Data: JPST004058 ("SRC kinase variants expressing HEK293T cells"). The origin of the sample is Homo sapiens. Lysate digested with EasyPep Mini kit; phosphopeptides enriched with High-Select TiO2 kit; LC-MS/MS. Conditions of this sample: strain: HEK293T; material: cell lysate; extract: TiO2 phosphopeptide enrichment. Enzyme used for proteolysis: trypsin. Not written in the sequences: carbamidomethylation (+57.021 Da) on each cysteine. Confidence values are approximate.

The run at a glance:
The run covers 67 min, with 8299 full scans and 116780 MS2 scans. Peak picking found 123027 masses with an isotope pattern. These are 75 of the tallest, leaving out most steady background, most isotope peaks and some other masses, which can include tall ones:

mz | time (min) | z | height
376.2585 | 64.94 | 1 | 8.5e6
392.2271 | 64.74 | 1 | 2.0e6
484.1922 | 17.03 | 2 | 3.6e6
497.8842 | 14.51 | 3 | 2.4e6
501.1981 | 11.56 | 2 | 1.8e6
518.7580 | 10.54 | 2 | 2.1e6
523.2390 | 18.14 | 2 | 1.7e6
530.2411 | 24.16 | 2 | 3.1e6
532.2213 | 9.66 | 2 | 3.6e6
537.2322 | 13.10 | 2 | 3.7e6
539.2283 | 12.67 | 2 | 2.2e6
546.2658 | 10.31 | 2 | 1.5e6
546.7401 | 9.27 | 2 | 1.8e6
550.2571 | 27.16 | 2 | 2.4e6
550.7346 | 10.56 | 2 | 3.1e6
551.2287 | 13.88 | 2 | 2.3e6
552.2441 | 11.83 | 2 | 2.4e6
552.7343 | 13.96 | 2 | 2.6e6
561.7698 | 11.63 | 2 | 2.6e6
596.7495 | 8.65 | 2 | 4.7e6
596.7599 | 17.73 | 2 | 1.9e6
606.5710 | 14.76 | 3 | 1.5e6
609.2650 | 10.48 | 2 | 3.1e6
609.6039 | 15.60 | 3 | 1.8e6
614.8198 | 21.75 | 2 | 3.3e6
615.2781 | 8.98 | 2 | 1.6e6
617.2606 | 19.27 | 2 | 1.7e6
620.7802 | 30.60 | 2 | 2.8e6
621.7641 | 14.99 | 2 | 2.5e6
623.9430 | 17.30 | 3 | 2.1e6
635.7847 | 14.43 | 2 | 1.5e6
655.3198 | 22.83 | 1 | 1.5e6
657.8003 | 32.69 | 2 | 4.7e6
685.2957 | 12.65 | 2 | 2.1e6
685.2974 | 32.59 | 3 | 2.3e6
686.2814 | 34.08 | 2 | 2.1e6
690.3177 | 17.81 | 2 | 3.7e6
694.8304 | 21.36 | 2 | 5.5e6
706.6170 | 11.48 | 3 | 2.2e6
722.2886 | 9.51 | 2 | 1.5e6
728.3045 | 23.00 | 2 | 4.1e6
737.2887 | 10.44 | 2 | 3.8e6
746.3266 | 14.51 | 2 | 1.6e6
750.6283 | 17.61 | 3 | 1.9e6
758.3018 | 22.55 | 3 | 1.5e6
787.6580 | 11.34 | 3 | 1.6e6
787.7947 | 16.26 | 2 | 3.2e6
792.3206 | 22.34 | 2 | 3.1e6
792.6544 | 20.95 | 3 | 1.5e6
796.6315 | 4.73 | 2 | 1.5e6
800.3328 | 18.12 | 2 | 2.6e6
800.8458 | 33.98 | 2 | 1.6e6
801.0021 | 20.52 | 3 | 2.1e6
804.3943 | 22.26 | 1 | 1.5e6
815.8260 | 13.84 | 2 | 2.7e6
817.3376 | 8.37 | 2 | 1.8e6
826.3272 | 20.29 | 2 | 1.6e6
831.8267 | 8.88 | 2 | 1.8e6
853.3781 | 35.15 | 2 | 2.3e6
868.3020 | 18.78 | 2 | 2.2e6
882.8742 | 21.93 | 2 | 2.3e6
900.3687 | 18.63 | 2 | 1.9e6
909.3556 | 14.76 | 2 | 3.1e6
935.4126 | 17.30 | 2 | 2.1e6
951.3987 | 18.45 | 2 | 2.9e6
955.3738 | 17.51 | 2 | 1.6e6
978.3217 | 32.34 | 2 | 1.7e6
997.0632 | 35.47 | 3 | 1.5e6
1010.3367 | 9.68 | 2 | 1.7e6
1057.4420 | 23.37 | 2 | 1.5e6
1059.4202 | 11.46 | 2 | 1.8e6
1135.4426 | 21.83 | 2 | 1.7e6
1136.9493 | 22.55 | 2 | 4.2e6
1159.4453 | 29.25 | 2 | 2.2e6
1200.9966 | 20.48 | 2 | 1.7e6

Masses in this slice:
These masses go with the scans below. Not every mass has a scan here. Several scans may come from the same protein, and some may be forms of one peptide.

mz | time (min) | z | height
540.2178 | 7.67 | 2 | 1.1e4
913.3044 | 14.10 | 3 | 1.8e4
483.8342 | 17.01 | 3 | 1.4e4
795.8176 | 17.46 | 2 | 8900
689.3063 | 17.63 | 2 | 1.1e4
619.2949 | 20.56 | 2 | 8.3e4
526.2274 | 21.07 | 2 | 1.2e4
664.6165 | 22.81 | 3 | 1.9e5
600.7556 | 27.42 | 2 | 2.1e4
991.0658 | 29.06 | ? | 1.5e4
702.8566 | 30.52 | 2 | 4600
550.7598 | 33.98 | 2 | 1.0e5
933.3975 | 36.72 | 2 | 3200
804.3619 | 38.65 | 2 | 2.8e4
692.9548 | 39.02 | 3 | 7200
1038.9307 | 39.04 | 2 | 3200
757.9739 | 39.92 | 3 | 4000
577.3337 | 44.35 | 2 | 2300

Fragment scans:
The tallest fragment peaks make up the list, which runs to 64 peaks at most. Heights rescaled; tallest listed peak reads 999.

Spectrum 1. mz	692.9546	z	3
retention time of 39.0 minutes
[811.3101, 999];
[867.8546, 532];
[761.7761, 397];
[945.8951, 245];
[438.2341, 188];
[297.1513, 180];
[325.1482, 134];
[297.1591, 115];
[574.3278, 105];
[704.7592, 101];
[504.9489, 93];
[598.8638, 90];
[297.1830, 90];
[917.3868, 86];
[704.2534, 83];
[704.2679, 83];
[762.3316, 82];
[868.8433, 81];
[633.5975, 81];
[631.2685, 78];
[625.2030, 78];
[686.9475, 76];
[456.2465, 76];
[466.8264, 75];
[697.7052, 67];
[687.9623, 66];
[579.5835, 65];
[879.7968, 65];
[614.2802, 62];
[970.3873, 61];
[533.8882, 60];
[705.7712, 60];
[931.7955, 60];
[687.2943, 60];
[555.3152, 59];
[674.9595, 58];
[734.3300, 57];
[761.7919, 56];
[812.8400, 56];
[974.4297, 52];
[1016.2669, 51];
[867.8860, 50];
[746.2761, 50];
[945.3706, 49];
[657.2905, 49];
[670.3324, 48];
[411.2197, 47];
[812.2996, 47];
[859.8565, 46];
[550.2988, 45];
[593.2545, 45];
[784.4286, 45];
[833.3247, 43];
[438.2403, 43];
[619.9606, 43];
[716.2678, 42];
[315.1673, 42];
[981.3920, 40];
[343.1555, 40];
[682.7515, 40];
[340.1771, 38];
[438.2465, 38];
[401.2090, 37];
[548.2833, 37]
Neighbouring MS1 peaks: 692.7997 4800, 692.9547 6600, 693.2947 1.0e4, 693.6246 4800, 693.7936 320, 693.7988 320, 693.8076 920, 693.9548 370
Hits:
* EGGVIVDY[Phospho]HGCDFFPER | high
Labelled peaks: 315.1673 a(4) | 325.1482 b(4)-H2O | 343.1555 b(4) | 401.2090 y(3) | 438.2341 b(5)-H2O | 456.2465 b(5) | 548.2833 y(4) | 555.3152 b(6) | 670.3324 b(7) | 682.7515 b(12)-H2O^2+ | 686.9475 parent-H2O^3+ | 704.2679 y(10)^2+ | 761.7761 y(11)^2+ | 811.3101 y(12)^2+ | 867.8546 y(13)^2+ | 917.3868 y(14)^2+ | 945.8951 y(15)^2+

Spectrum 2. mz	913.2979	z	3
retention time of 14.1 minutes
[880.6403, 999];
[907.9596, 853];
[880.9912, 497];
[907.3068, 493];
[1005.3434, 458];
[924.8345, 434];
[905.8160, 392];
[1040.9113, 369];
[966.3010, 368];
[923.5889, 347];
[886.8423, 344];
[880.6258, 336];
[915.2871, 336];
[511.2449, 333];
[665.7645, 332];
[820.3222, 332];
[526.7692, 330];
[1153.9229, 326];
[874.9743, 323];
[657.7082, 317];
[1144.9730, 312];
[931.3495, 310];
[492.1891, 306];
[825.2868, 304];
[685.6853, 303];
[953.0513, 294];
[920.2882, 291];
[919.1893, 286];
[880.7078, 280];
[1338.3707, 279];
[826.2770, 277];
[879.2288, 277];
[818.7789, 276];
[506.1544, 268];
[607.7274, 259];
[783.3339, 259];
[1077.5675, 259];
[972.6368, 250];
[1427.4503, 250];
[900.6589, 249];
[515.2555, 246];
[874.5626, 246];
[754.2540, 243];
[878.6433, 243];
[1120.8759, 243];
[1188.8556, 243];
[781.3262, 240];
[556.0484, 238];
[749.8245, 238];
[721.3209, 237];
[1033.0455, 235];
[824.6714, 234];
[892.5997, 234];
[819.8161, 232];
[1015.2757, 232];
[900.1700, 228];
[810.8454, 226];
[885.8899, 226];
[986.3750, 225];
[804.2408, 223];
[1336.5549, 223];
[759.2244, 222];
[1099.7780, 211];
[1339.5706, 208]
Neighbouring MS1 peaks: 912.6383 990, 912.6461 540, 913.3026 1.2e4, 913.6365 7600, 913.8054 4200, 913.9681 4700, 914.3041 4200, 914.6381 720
Hits:
* WKAEGHS[Phospho]DDES[Phospho]DSEGS[Phospho]DSESTSR | very low
* WKAEGHSDDES[Phospho]DS[Phospho]EGS[Phospho]DSESTSR | very low
* WKAEGHS[Phospho]DDESDS[Phospho]EGS[Phospho]DSESTSR | very low
These differ only in where the modification sits.
Labelled peaks (first sequence): 515.2555 b(4) | 759.2244 b(12)^2+ | 781.3262 y(7) | 880.6403 parent-H3PO4^3+ | 1005.3434 y(9) | 1015.2757 y(17)^2+

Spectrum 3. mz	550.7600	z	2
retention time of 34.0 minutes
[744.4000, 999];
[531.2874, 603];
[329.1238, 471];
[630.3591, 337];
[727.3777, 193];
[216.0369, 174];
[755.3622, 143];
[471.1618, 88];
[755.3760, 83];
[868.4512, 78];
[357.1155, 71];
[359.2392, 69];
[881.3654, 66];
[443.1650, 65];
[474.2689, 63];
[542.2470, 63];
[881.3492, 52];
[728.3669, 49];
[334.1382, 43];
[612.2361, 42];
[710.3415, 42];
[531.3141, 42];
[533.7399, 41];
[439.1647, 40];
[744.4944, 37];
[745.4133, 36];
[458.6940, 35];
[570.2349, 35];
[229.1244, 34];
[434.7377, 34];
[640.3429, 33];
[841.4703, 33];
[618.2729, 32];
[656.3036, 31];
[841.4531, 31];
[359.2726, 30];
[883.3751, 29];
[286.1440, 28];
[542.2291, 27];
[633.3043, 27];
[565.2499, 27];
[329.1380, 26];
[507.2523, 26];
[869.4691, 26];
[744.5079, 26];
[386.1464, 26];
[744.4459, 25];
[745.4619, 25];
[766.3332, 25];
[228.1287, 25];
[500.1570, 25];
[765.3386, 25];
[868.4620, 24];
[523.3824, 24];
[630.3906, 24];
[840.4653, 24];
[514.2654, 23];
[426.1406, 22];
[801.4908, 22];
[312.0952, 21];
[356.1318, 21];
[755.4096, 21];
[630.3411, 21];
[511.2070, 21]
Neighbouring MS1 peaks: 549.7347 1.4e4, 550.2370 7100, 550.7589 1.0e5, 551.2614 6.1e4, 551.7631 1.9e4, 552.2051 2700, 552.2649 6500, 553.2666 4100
Hits:
* Y[Phospho]INVGDLAR | high
Labelled peaks: 229.1244 y(4)-NH3^2+ | 329.1238 a(2) | 357.1155 b(2) | 359.2392 y(3) | 443.1650 a(3) | 471.1618 b(3) | 474.2689 y(4) | 514.2654 y(5)-NH3 | 531.2874 y(5) | 542.2470 parent-NH3^2+ | 570.2349 b(4) | 630.3591 y(6) | 727.3777 y(7)-NH3 | 744.4000 y(7) | 840.4653 y(8)-NH3

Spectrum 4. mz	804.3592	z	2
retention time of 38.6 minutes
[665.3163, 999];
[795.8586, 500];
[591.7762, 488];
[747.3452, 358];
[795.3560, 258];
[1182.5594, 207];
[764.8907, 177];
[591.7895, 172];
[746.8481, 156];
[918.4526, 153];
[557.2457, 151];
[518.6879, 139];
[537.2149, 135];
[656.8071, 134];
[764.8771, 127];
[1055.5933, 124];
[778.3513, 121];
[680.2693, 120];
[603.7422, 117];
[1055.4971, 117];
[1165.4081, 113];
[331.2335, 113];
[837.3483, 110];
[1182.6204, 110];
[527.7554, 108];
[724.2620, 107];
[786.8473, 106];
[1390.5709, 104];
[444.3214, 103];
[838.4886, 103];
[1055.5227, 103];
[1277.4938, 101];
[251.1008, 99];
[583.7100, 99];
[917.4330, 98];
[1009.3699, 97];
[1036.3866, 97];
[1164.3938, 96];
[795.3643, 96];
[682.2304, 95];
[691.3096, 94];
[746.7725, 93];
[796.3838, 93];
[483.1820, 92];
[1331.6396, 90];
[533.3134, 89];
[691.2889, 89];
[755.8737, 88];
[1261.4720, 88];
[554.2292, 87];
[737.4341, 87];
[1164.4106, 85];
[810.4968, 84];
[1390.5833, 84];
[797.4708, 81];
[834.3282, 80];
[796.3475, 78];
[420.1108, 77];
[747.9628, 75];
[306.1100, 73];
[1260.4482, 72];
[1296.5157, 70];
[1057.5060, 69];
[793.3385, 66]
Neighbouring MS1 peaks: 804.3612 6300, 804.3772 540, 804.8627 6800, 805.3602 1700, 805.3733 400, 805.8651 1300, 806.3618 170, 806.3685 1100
Hits:
* DYFGAHTY[Phospho]ELLAK | high
Labelled peaks: 251.1008 a(2) | 331.2335 y(3) | 444.3214 y(4) | 483.1820 b(4) | 527.7554 y(8)^2+ | 554.2292 b(5) | 591.7762 y(10)^2+ | 656.8071 y(11)-NH3^2+ | 665.3163 y(11)^2+ | 691.2889 b(6) | 746.8481 y(12)^2+ | 795.3560 parent-H2O^2+ | 795.8586 parent-NH3^2+ | 917.4330 y(7) | 1164.4106 b(9) | 1165.4081 b(9) 13C | 1182.5594 y(10) | 1277.4938 b(10) | 1390.5709 b(11)

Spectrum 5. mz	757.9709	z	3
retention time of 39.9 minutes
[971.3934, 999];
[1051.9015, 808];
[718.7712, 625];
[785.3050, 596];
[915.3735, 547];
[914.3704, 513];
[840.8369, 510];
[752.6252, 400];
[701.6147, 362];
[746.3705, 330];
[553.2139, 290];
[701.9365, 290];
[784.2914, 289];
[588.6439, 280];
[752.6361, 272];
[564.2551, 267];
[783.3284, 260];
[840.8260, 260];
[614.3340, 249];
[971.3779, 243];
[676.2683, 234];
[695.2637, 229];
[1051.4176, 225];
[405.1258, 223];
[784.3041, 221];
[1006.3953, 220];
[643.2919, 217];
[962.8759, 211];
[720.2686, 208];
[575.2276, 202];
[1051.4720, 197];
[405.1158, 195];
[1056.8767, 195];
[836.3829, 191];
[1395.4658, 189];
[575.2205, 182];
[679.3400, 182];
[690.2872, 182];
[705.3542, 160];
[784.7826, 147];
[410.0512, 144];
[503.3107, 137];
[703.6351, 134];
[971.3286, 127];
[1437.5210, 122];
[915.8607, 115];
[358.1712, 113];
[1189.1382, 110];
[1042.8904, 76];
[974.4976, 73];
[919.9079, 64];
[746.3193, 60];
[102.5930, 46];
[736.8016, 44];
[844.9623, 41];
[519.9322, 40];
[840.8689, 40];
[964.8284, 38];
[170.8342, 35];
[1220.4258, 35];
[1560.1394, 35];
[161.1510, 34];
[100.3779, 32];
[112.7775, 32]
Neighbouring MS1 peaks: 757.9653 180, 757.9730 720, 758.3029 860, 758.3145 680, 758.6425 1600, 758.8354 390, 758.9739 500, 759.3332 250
Hits:
* GLCNFLMSDEEY[Phospho]DDRTAR | fairly high
Labelled peaks: 503.3107 y(4) | 553.2139 y(8)^2+ | 575.2276 b(5)-NH3 | 718.7712 y(11)^2+ | 784.2914 y(12)^2+ | 836.3829 b(7) | 840.8369 y(13)^2+ | 914.3704 y(14)^2+ | 962.8759 y(15)-NH3^2+ | 971.3934 y(15)^2+ | 1042.8904 y(16)-NH3^2+ | 1051.4176 y(16)^2+

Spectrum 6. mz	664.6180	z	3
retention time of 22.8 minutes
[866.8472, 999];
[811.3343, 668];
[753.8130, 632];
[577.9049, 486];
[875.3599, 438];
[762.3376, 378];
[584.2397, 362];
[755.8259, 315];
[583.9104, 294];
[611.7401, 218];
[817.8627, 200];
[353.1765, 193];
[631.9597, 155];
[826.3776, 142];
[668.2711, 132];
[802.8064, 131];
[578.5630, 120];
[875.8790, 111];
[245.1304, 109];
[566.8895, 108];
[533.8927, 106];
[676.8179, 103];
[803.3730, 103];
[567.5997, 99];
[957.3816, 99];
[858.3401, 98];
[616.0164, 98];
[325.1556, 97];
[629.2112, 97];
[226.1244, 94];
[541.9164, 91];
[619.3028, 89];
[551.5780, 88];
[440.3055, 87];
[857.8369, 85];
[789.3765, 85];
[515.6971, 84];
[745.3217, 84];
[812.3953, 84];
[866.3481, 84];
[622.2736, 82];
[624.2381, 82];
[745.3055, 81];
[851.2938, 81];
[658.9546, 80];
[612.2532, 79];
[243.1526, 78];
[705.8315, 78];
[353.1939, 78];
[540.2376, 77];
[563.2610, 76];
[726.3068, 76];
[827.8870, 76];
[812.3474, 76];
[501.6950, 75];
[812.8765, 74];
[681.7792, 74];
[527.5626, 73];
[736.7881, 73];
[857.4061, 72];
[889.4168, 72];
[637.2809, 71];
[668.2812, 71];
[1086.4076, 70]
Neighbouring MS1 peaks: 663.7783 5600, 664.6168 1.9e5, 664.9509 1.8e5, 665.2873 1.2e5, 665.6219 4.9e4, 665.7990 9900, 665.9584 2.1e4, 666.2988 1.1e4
Hits: unassigned

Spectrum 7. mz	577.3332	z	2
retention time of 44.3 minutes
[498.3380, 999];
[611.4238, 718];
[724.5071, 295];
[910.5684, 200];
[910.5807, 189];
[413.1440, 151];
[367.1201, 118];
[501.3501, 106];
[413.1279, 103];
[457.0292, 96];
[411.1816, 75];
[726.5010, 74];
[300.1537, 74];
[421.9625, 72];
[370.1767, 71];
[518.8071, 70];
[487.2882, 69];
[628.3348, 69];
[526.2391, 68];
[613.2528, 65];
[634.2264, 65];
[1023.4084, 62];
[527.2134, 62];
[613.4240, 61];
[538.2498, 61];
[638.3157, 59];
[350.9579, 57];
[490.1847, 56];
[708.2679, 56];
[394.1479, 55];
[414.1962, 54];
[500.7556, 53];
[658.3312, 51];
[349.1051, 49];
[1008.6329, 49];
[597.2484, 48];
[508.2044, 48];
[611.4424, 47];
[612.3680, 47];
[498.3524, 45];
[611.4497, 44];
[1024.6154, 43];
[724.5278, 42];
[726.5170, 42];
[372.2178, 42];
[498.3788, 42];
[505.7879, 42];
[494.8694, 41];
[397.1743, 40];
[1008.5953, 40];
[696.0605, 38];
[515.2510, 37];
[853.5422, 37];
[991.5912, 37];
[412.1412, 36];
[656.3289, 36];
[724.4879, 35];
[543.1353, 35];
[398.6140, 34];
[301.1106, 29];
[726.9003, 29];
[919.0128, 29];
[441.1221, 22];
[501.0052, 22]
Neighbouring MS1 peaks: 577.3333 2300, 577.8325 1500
Hits:
* ENGELLPILR | high
Labelled peaks: 300.1537 internal GEL | 301.1106 b(3) | 412.1412 b(4)-H2O | 413.1279 b(4)-NH3 | 414.1962 internal NGEL | 498.3380 y(4) | 611.4238 y(5) | 638.3157 b(6)-H2O | 656.3289 b(6) | 724.5071 y(6) | 853.5422 y(7) | 910.5684 y(8) | 1024.6154 y(9)

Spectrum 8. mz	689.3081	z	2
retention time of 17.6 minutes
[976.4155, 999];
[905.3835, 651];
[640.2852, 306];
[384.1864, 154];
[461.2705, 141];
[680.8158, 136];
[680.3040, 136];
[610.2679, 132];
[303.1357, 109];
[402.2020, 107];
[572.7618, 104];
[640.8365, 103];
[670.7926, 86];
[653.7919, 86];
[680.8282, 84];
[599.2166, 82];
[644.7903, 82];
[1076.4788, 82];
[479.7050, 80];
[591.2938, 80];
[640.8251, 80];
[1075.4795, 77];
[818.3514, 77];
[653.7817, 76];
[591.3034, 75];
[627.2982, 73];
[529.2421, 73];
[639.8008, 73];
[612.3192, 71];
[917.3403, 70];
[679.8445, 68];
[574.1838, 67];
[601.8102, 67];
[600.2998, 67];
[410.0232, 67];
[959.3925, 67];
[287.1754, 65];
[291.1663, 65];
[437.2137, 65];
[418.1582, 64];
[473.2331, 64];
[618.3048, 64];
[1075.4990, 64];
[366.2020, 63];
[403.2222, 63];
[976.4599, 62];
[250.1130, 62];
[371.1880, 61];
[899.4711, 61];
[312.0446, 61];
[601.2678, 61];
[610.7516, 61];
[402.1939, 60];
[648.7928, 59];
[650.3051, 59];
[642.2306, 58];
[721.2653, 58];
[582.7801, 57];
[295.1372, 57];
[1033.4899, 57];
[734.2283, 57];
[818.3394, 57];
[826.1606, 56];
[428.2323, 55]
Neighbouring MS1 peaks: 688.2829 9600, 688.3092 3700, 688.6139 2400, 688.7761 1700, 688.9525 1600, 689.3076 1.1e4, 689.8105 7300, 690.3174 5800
Hits:
* ASGSVASNY[Phospho]GISGK | high
Labelled peaks: 291.1663 y(3) | 303.1357 b(4) | 384.1864 b(5)-H2O | 402.2020 b(5) | 461.2705 y(5) | 473.2331 b(6) | 479.7050 y(9)-H2O^2+ | 529.2421 y(10)-H2O^2+ | 572.7618 y(11)-H2O^2+ | 601.2678 y(12)-H2O^2+ | 610.2679 y(12)^2+ | 644.7903 y(13)-H2O^2+ | 653.7919 y(13)^2+ | 680.3040 parent-H2O^2+ | 818.3394 y(7) | 905.3835 y(8) | 917.3403 b(9) | 959.3925 y(9)-NH3 | 976.4155 y(9) | 1075.4795 y(10) | 1076.4788 y(10) 13C

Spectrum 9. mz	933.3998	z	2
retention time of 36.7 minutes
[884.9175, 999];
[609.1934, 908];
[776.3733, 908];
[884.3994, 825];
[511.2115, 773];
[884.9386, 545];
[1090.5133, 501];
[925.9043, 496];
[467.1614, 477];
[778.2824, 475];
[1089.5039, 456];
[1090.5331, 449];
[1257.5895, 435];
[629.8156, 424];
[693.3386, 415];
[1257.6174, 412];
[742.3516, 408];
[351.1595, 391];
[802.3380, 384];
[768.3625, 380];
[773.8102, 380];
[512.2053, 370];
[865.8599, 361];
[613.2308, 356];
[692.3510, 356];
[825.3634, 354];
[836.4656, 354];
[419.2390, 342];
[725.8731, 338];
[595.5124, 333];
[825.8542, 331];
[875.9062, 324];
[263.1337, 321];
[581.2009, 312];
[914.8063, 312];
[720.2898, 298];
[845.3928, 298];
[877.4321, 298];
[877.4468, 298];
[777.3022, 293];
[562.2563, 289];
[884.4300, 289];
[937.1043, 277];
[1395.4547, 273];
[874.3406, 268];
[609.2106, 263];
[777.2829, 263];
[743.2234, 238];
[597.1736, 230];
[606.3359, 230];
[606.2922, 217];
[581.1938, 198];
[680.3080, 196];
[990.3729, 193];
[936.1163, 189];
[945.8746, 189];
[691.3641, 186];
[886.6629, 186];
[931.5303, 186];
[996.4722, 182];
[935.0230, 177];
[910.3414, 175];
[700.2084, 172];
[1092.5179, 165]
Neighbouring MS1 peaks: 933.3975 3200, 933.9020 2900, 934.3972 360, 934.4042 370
Hits:
* SES[Phospho]PQPAPDWGSQRPF | fairly high
Labelled peaks: 419.2390 y(3) | 511.2115 b(5)-H3PO4 | 581.2009 a(5) | 606.2922 internal PQPAPD | 609.1934 b(5) | 691.3641 y(6) | 693.3386 y(12)^2+ | 776.3733 y(14)-H3PO4^2+ | 777.2829 b(7) | 802.3380 b(14)^2+ | 825.3634 y(14)^2+ | 874.3406 b(8) | 877.4321 y(7) | 884.3994 parent-H3PO4^2+ | 1089.5039 y(9) | 1090.5133 y(9) 13C | 1257.5895 y(11)

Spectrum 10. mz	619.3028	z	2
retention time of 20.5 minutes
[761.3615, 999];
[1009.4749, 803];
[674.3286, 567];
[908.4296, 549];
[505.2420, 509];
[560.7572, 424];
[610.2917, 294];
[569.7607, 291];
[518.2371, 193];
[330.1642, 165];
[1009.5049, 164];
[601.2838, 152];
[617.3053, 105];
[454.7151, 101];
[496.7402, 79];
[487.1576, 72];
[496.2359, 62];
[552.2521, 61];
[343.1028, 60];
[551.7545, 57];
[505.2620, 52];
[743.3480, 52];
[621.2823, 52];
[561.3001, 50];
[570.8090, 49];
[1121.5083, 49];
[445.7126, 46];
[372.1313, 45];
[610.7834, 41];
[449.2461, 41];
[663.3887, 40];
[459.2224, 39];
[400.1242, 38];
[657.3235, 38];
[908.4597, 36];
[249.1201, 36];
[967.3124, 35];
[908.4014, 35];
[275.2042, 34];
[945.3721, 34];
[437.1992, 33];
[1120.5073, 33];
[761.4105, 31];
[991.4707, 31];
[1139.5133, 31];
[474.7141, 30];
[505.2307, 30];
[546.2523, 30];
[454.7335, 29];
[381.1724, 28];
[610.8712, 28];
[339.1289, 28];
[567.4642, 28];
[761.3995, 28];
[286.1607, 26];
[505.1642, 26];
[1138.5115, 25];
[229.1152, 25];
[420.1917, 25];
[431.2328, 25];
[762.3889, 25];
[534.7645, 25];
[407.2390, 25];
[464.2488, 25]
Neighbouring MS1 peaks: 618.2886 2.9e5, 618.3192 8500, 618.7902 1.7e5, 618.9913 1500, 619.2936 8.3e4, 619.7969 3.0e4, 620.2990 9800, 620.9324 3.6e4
Hits:
* VETFSGVY[Phospho]KK | fairly high
Labelled peaks: 229.1152 b(2) | 275.2042 y(2) | 330.1642 b(3) | 343.1028 internal VY[Phospho] | 372.1313 internal Y[Phospho]K | 400.1242 internal GVY[Phospho] | 445.7126 y(7)-H2O^2+ | 454.7151 y(7)^2+ | 459.2224 b(4)-H2O | 487.1576 internal SGVY[Phospho] | 496.2359 y(8)-H2O^2+ | 505.2420 y(8)^2+ | 518.2371 y(3) | 546.2523 b(9)^2+ | 560.7572 y(9)-H2O^2+ | 569.7607 y(9)^2+ | 610.2917 parent-H2O^2+ | 610.7834 parent-NH3^2+ | 617.3053 y(4) | 621.2823 b(6) | 674.3286 y(5) | 743.3480 y(6)-H2O | 761.3615 y(6) | 908.4296 y(7) | 945.3721 b(8)-H2O | 991.4707 y(8)-H2O | 1009.4749 y(8) | 1120.5073 y(9)-H2O | 1121.5083 y(9)-NH3 | 1138.5115 y(9) | 1139.5133 y(9) 13C

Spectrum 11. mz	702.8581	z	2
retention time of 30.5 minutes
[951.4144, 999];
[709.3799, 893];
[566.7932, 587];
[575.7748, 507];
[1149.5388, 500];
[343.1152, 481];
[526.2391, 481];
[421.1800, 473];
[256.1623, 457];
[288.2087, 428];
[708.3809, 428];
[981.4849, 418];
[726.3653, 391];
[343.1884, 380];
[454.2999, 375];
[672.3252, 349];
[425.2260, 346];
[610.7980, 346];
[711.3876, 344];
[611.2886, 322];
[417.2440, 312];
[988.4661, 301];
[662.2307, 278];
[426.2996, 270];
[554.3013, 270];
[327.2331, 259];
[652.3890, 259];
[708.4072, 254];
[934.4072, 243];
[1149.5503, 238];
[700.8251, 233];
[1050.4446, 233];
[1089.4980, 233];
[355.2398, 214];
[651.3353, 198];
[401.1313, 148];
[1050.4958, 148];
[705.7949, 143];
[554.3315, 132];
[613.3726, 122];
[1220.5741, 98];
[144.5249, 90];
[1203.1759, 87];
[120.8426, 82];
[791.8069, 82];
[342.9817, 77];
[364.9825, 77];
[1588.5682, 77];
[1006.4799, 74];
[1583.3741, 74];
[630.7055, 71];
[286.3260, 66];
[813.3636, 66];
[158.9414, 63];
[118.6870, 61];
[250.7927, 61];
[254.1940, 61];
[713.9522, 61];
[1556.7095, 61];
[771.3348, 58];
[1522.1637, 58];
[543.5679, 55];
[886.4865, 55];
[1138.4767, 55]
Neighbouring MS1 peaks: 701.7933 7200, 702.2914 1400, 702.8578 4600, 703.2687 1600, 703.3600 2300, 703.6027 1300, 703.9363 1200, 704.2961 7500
Hits:
* ALAVVY[Phospho]GPHEIR | high
Labelled peaks: 256.1623 b(3) | 288.2087 y(2) | 355.2398 b(4) | 417.2440 y(3) | 454.2999 b(5) | 554.3013 y(4) | 610.7980 y(10)^2+ | 708.3809 y(6) | 951.4144 y(7) | 988.4661 b(9) | 1050.4958 y(8) | 1149.5503 y(9) | 1220.5741 y(10)

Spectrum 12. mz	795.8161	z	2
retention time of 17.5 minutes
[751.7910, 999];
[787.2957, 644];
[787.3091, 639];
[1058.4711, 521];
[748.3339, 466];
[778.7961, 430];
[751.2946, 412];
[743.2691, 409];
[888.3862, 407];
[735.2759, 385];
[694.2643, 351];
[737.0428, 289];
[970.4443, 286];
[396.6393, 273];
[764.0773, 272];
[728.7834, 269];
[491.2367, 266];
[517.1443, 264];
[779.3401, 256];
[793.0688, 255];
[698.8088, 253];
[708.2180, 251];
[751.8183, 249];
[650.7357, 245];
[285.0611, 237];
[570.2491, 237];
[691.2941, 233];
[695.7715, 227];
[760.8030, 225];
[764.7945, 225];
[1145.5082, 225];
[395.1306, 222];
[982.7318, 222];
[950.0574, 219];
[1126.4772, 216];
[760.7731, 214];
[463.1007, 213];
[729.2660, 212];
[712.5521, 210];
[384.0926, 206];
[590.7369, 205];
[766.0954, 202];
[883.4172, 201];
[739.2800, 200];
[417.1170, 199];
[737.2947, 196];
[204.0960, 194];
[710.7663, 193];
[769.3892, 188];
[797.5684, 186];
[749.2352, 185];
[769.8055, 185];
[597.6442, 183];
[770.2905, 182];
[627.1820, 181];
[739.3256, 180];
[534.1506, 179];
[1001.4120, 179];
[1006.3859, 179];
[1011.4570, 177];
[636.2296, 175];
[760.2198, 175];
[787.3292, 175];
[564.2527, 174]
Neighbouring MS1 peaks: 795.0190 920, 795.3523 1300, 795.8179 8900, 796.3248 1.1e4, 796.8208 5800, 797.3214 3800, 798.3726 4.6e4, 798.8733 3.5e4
Hits:
* WTGHGGTVSSSSY[Phospho]NA | low
Labelled peaks: 204.0960 y(2) | 534.1506 y(4) | 694.2643 b(13)^2+ | 708.2180 y(6) | 751.2946 b(14)^2+ | 787.2957 parent-NH3^2+ | 883.4172 b(9) | 970.4443 b(10) | 1126.4772 b(12)-H2O

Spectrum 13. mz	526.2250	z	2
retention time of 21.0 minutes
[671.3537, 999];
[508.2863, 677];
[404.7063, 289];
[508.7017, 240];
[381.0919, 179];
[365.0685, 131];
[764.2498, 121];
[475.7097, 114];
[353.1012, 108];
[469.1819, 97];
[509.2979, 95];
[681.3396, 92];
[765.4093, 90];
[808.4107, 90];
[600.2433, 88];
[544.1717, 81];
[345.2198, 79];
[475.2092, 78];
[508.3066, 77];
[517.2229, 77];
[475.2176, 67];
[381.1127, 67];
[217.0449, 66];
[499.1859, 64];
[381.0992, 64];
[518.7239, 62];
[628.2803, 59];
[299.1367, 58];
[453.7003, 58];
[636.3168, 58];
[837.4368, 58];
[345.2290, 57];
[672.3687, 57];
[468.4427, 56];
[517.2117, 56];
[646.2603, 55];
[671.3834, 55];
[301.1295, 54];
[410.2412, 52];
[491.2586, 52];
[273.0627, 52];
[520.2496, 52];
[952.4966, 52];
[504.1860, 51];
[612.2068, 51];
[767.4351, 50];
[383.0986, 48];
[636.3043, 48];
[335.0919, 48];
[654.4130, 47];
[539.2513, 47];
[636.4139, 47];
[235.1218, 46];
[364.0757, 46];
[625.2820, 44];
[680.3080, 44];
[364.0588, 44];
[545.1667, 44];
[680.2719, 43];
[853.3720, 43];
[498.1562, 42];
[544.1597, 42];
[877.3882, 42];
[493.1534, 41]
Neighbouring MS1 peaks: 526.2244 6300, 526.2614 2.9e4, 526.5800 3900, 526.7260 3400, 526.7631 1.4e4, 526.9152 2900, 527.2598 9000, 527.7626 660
Hits:
* Y[Phospho]HYYGIR | low
* Y[Phospho]HYYGLR | low
Leucine and isoleucine cannot be told apart here.
Labelled peaks (first sequence): 301.1295 internal HY | 345.2290 y(3) | 353.1012 a(2) | 381.0992 b(2) | 404.7063 y(6)^2+ | 491.2586 y(4)-NH3 | 508.2863 y(4) | 517.2229 parent-H2O^2+ | 544.1597 b(3) | 671.3537 y(5) | 764.2498 b(5) | 808.4107 y(6)

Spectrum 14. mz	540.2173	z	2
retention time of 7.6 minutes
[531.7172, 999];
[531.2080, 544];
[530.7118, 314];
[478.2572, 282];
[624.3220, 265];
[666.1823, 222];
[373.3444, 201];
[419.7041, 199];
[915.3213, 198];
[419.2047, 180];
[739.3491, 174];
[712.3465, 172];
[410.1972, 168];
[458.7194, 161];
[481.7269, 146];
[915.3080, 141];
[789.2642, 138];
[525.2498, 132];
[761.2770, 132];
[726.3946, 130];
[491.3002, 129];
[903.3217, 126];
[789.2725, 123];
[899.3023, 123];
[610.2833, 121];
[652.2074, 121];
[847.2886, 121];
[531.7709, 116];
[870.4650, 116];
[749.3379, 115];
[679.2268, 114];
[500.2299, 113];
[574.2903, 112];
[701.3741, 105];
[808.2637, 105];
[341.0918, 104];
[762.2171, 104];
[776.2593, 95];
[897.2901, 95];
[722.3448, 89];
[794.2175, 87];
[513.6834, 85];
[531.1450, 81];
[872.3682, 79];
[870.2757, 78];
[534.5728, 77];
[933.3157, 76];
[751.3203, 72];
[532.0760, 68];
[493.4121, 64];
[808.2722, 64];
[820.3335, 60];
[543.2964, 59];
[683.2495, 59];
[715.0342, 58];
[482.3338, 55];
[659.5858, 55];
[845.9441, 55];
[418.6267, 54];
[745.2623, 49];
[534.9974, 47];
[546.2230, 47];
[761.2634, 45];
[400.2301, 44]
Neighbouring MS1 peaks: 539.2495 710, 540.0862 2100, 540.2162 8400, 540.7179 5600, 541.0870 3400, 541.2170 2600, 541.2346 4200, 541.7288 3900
Hits:
* Y[Phospho]PDSHQPR | fairly high
Labelled peaks: 341.0918 b(2) | 400.2301 y(3) | 531.2080 parent-H2O^2+ | 624.3220 y(5) | 739.3491 y(6) | 808.2637 b(6)

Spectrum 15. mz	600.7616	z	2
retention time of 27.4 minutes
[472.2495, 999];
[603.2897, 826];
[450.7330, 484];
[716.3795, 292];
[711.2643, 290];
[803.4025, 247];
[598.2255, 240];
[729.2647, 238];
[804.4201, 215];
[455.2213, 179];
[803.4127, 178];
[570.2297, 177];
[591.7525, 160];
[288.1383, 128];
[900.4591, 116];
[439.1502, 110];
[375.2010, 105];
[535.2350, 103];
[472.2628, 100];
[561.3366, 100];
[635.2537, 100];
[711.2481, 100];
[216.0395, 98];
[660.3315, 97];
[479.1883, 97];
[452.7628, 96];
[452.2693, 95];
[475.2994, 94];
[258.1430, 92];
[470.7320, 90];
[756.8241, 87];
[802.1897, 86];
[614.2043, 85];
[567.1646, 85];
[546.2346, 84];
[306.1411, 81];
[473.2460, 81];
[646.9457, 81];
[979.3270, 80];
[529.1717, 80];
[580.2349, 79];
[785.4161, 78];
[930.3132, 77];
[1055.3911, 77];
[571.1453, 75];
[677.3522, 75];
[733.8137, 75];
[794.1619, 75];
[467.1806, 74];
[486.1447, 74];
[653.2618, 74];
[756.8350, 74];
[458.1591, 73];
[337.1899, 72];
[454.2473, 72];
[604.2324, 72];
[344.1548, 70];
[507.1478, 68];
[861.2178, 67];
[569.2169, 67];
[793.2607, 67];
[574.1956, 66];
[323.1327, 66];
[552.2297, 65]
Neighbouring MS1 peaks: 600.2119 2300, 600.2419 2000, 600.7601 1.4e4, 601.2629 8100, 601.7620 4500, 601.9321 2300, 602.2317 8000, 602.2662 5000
Hits:
* Y[Phospho]GPSLMPGGNK | high
Labelled peaks: 216.0395 a(1) | 375.2010 y(4) | 450.7330 y(9)^2+ | 455.2213 y(5)-NH3 | 470.7320 y(10)-NH3^2+ | 472.2495 y(5) | 570.2297 a(5) | 591.7525 parent-H2O^2+ | 598.2255 b(5) | 603.2897 y(6) | 711.2643 b(6)-H2O | 716.3795 y(7) | 729.2647 b(6) | 803.4127 y(8) | 900.4591 y(9)

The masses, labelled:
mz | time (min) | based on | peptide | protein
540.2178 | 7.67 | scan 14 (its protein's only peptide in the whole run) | Y[Phospho]PDSHQPR | HAX1 (rests on one peptide)
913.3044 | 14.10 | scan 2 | WKAEGHS[Phospho]DDES[Phospho]DSEGS[Phospho]DSESTSR (only a guess) | STK26, if the peptide is right
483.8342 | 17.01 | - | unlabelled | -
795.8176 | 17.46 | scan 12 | WTGHGGTVSSSSY[Phospho]NA (only a guess) | PGD, if the peptide is right
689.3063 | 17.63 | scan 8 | ASGSVASNY[Phospho]GISGK | ZFHX4
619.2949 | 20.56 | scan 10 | VETFSGVY[Phospho]KK | RPS7
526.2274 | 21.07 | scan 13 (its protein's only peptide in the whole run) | Y[Phospho]HYYGIR (I or L uncertain) | RFX2 (or a close relative) (rests on one peptide)
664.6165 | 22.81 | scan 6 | unlabelled | -
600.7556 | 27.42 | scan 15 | Y[Phospho]GPSLMPGGNK | PGD
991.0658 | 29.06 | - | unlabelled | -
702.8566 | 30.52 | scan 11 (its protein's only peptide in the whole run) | ALAVVY[Phospho]GPHEIR | EXOSC4 (rests on one peptide)
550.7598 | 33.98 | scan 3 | Y[Phospho]INVGDLAR | AK6
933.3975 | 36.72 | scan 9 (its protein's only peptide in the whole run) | SES[Phospho]PQPAPDWGSQRPF | HAX1 (rests on one peptide)
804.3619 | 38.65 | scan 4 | DYFGAHTY[Phospho]ELLAK | PGD
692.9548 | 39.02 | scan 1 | EGGVIVDY[Phospho]HGCDFFPER | AK6
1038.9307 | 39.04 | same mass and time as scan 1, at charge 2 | EGGVIVDY[Phospho]HGCDFFPER | AK6
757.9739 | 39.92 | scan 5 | GLCNFLMSDEEY[Phospho]DDRTAR | GTF3C4
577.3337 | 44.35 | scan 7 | ENGELLPILR | GLRX3

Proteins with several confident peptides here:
- Scans 1 and 3: 2 peptides of Adenylate kinase isoenzyme 6 (AK6, Q9Y3D8). These scans cover residues 31-39 and 71-87 of its 172 residues.
- Scans 4 and 15: 2 peptides of 6-phosphogluconate dehydrogenase, decarboxylating (PGD, P52209). These scans cover residues 137-147 and 448-460 of its 483 residues. Scan 12 may belong here too.
- Scans 9 and 14: 2 peptides of HCLS1-associated protein X-1 (HAX1, O00165). These scans cover residues 132-139 and 151-166 of its 279 residues.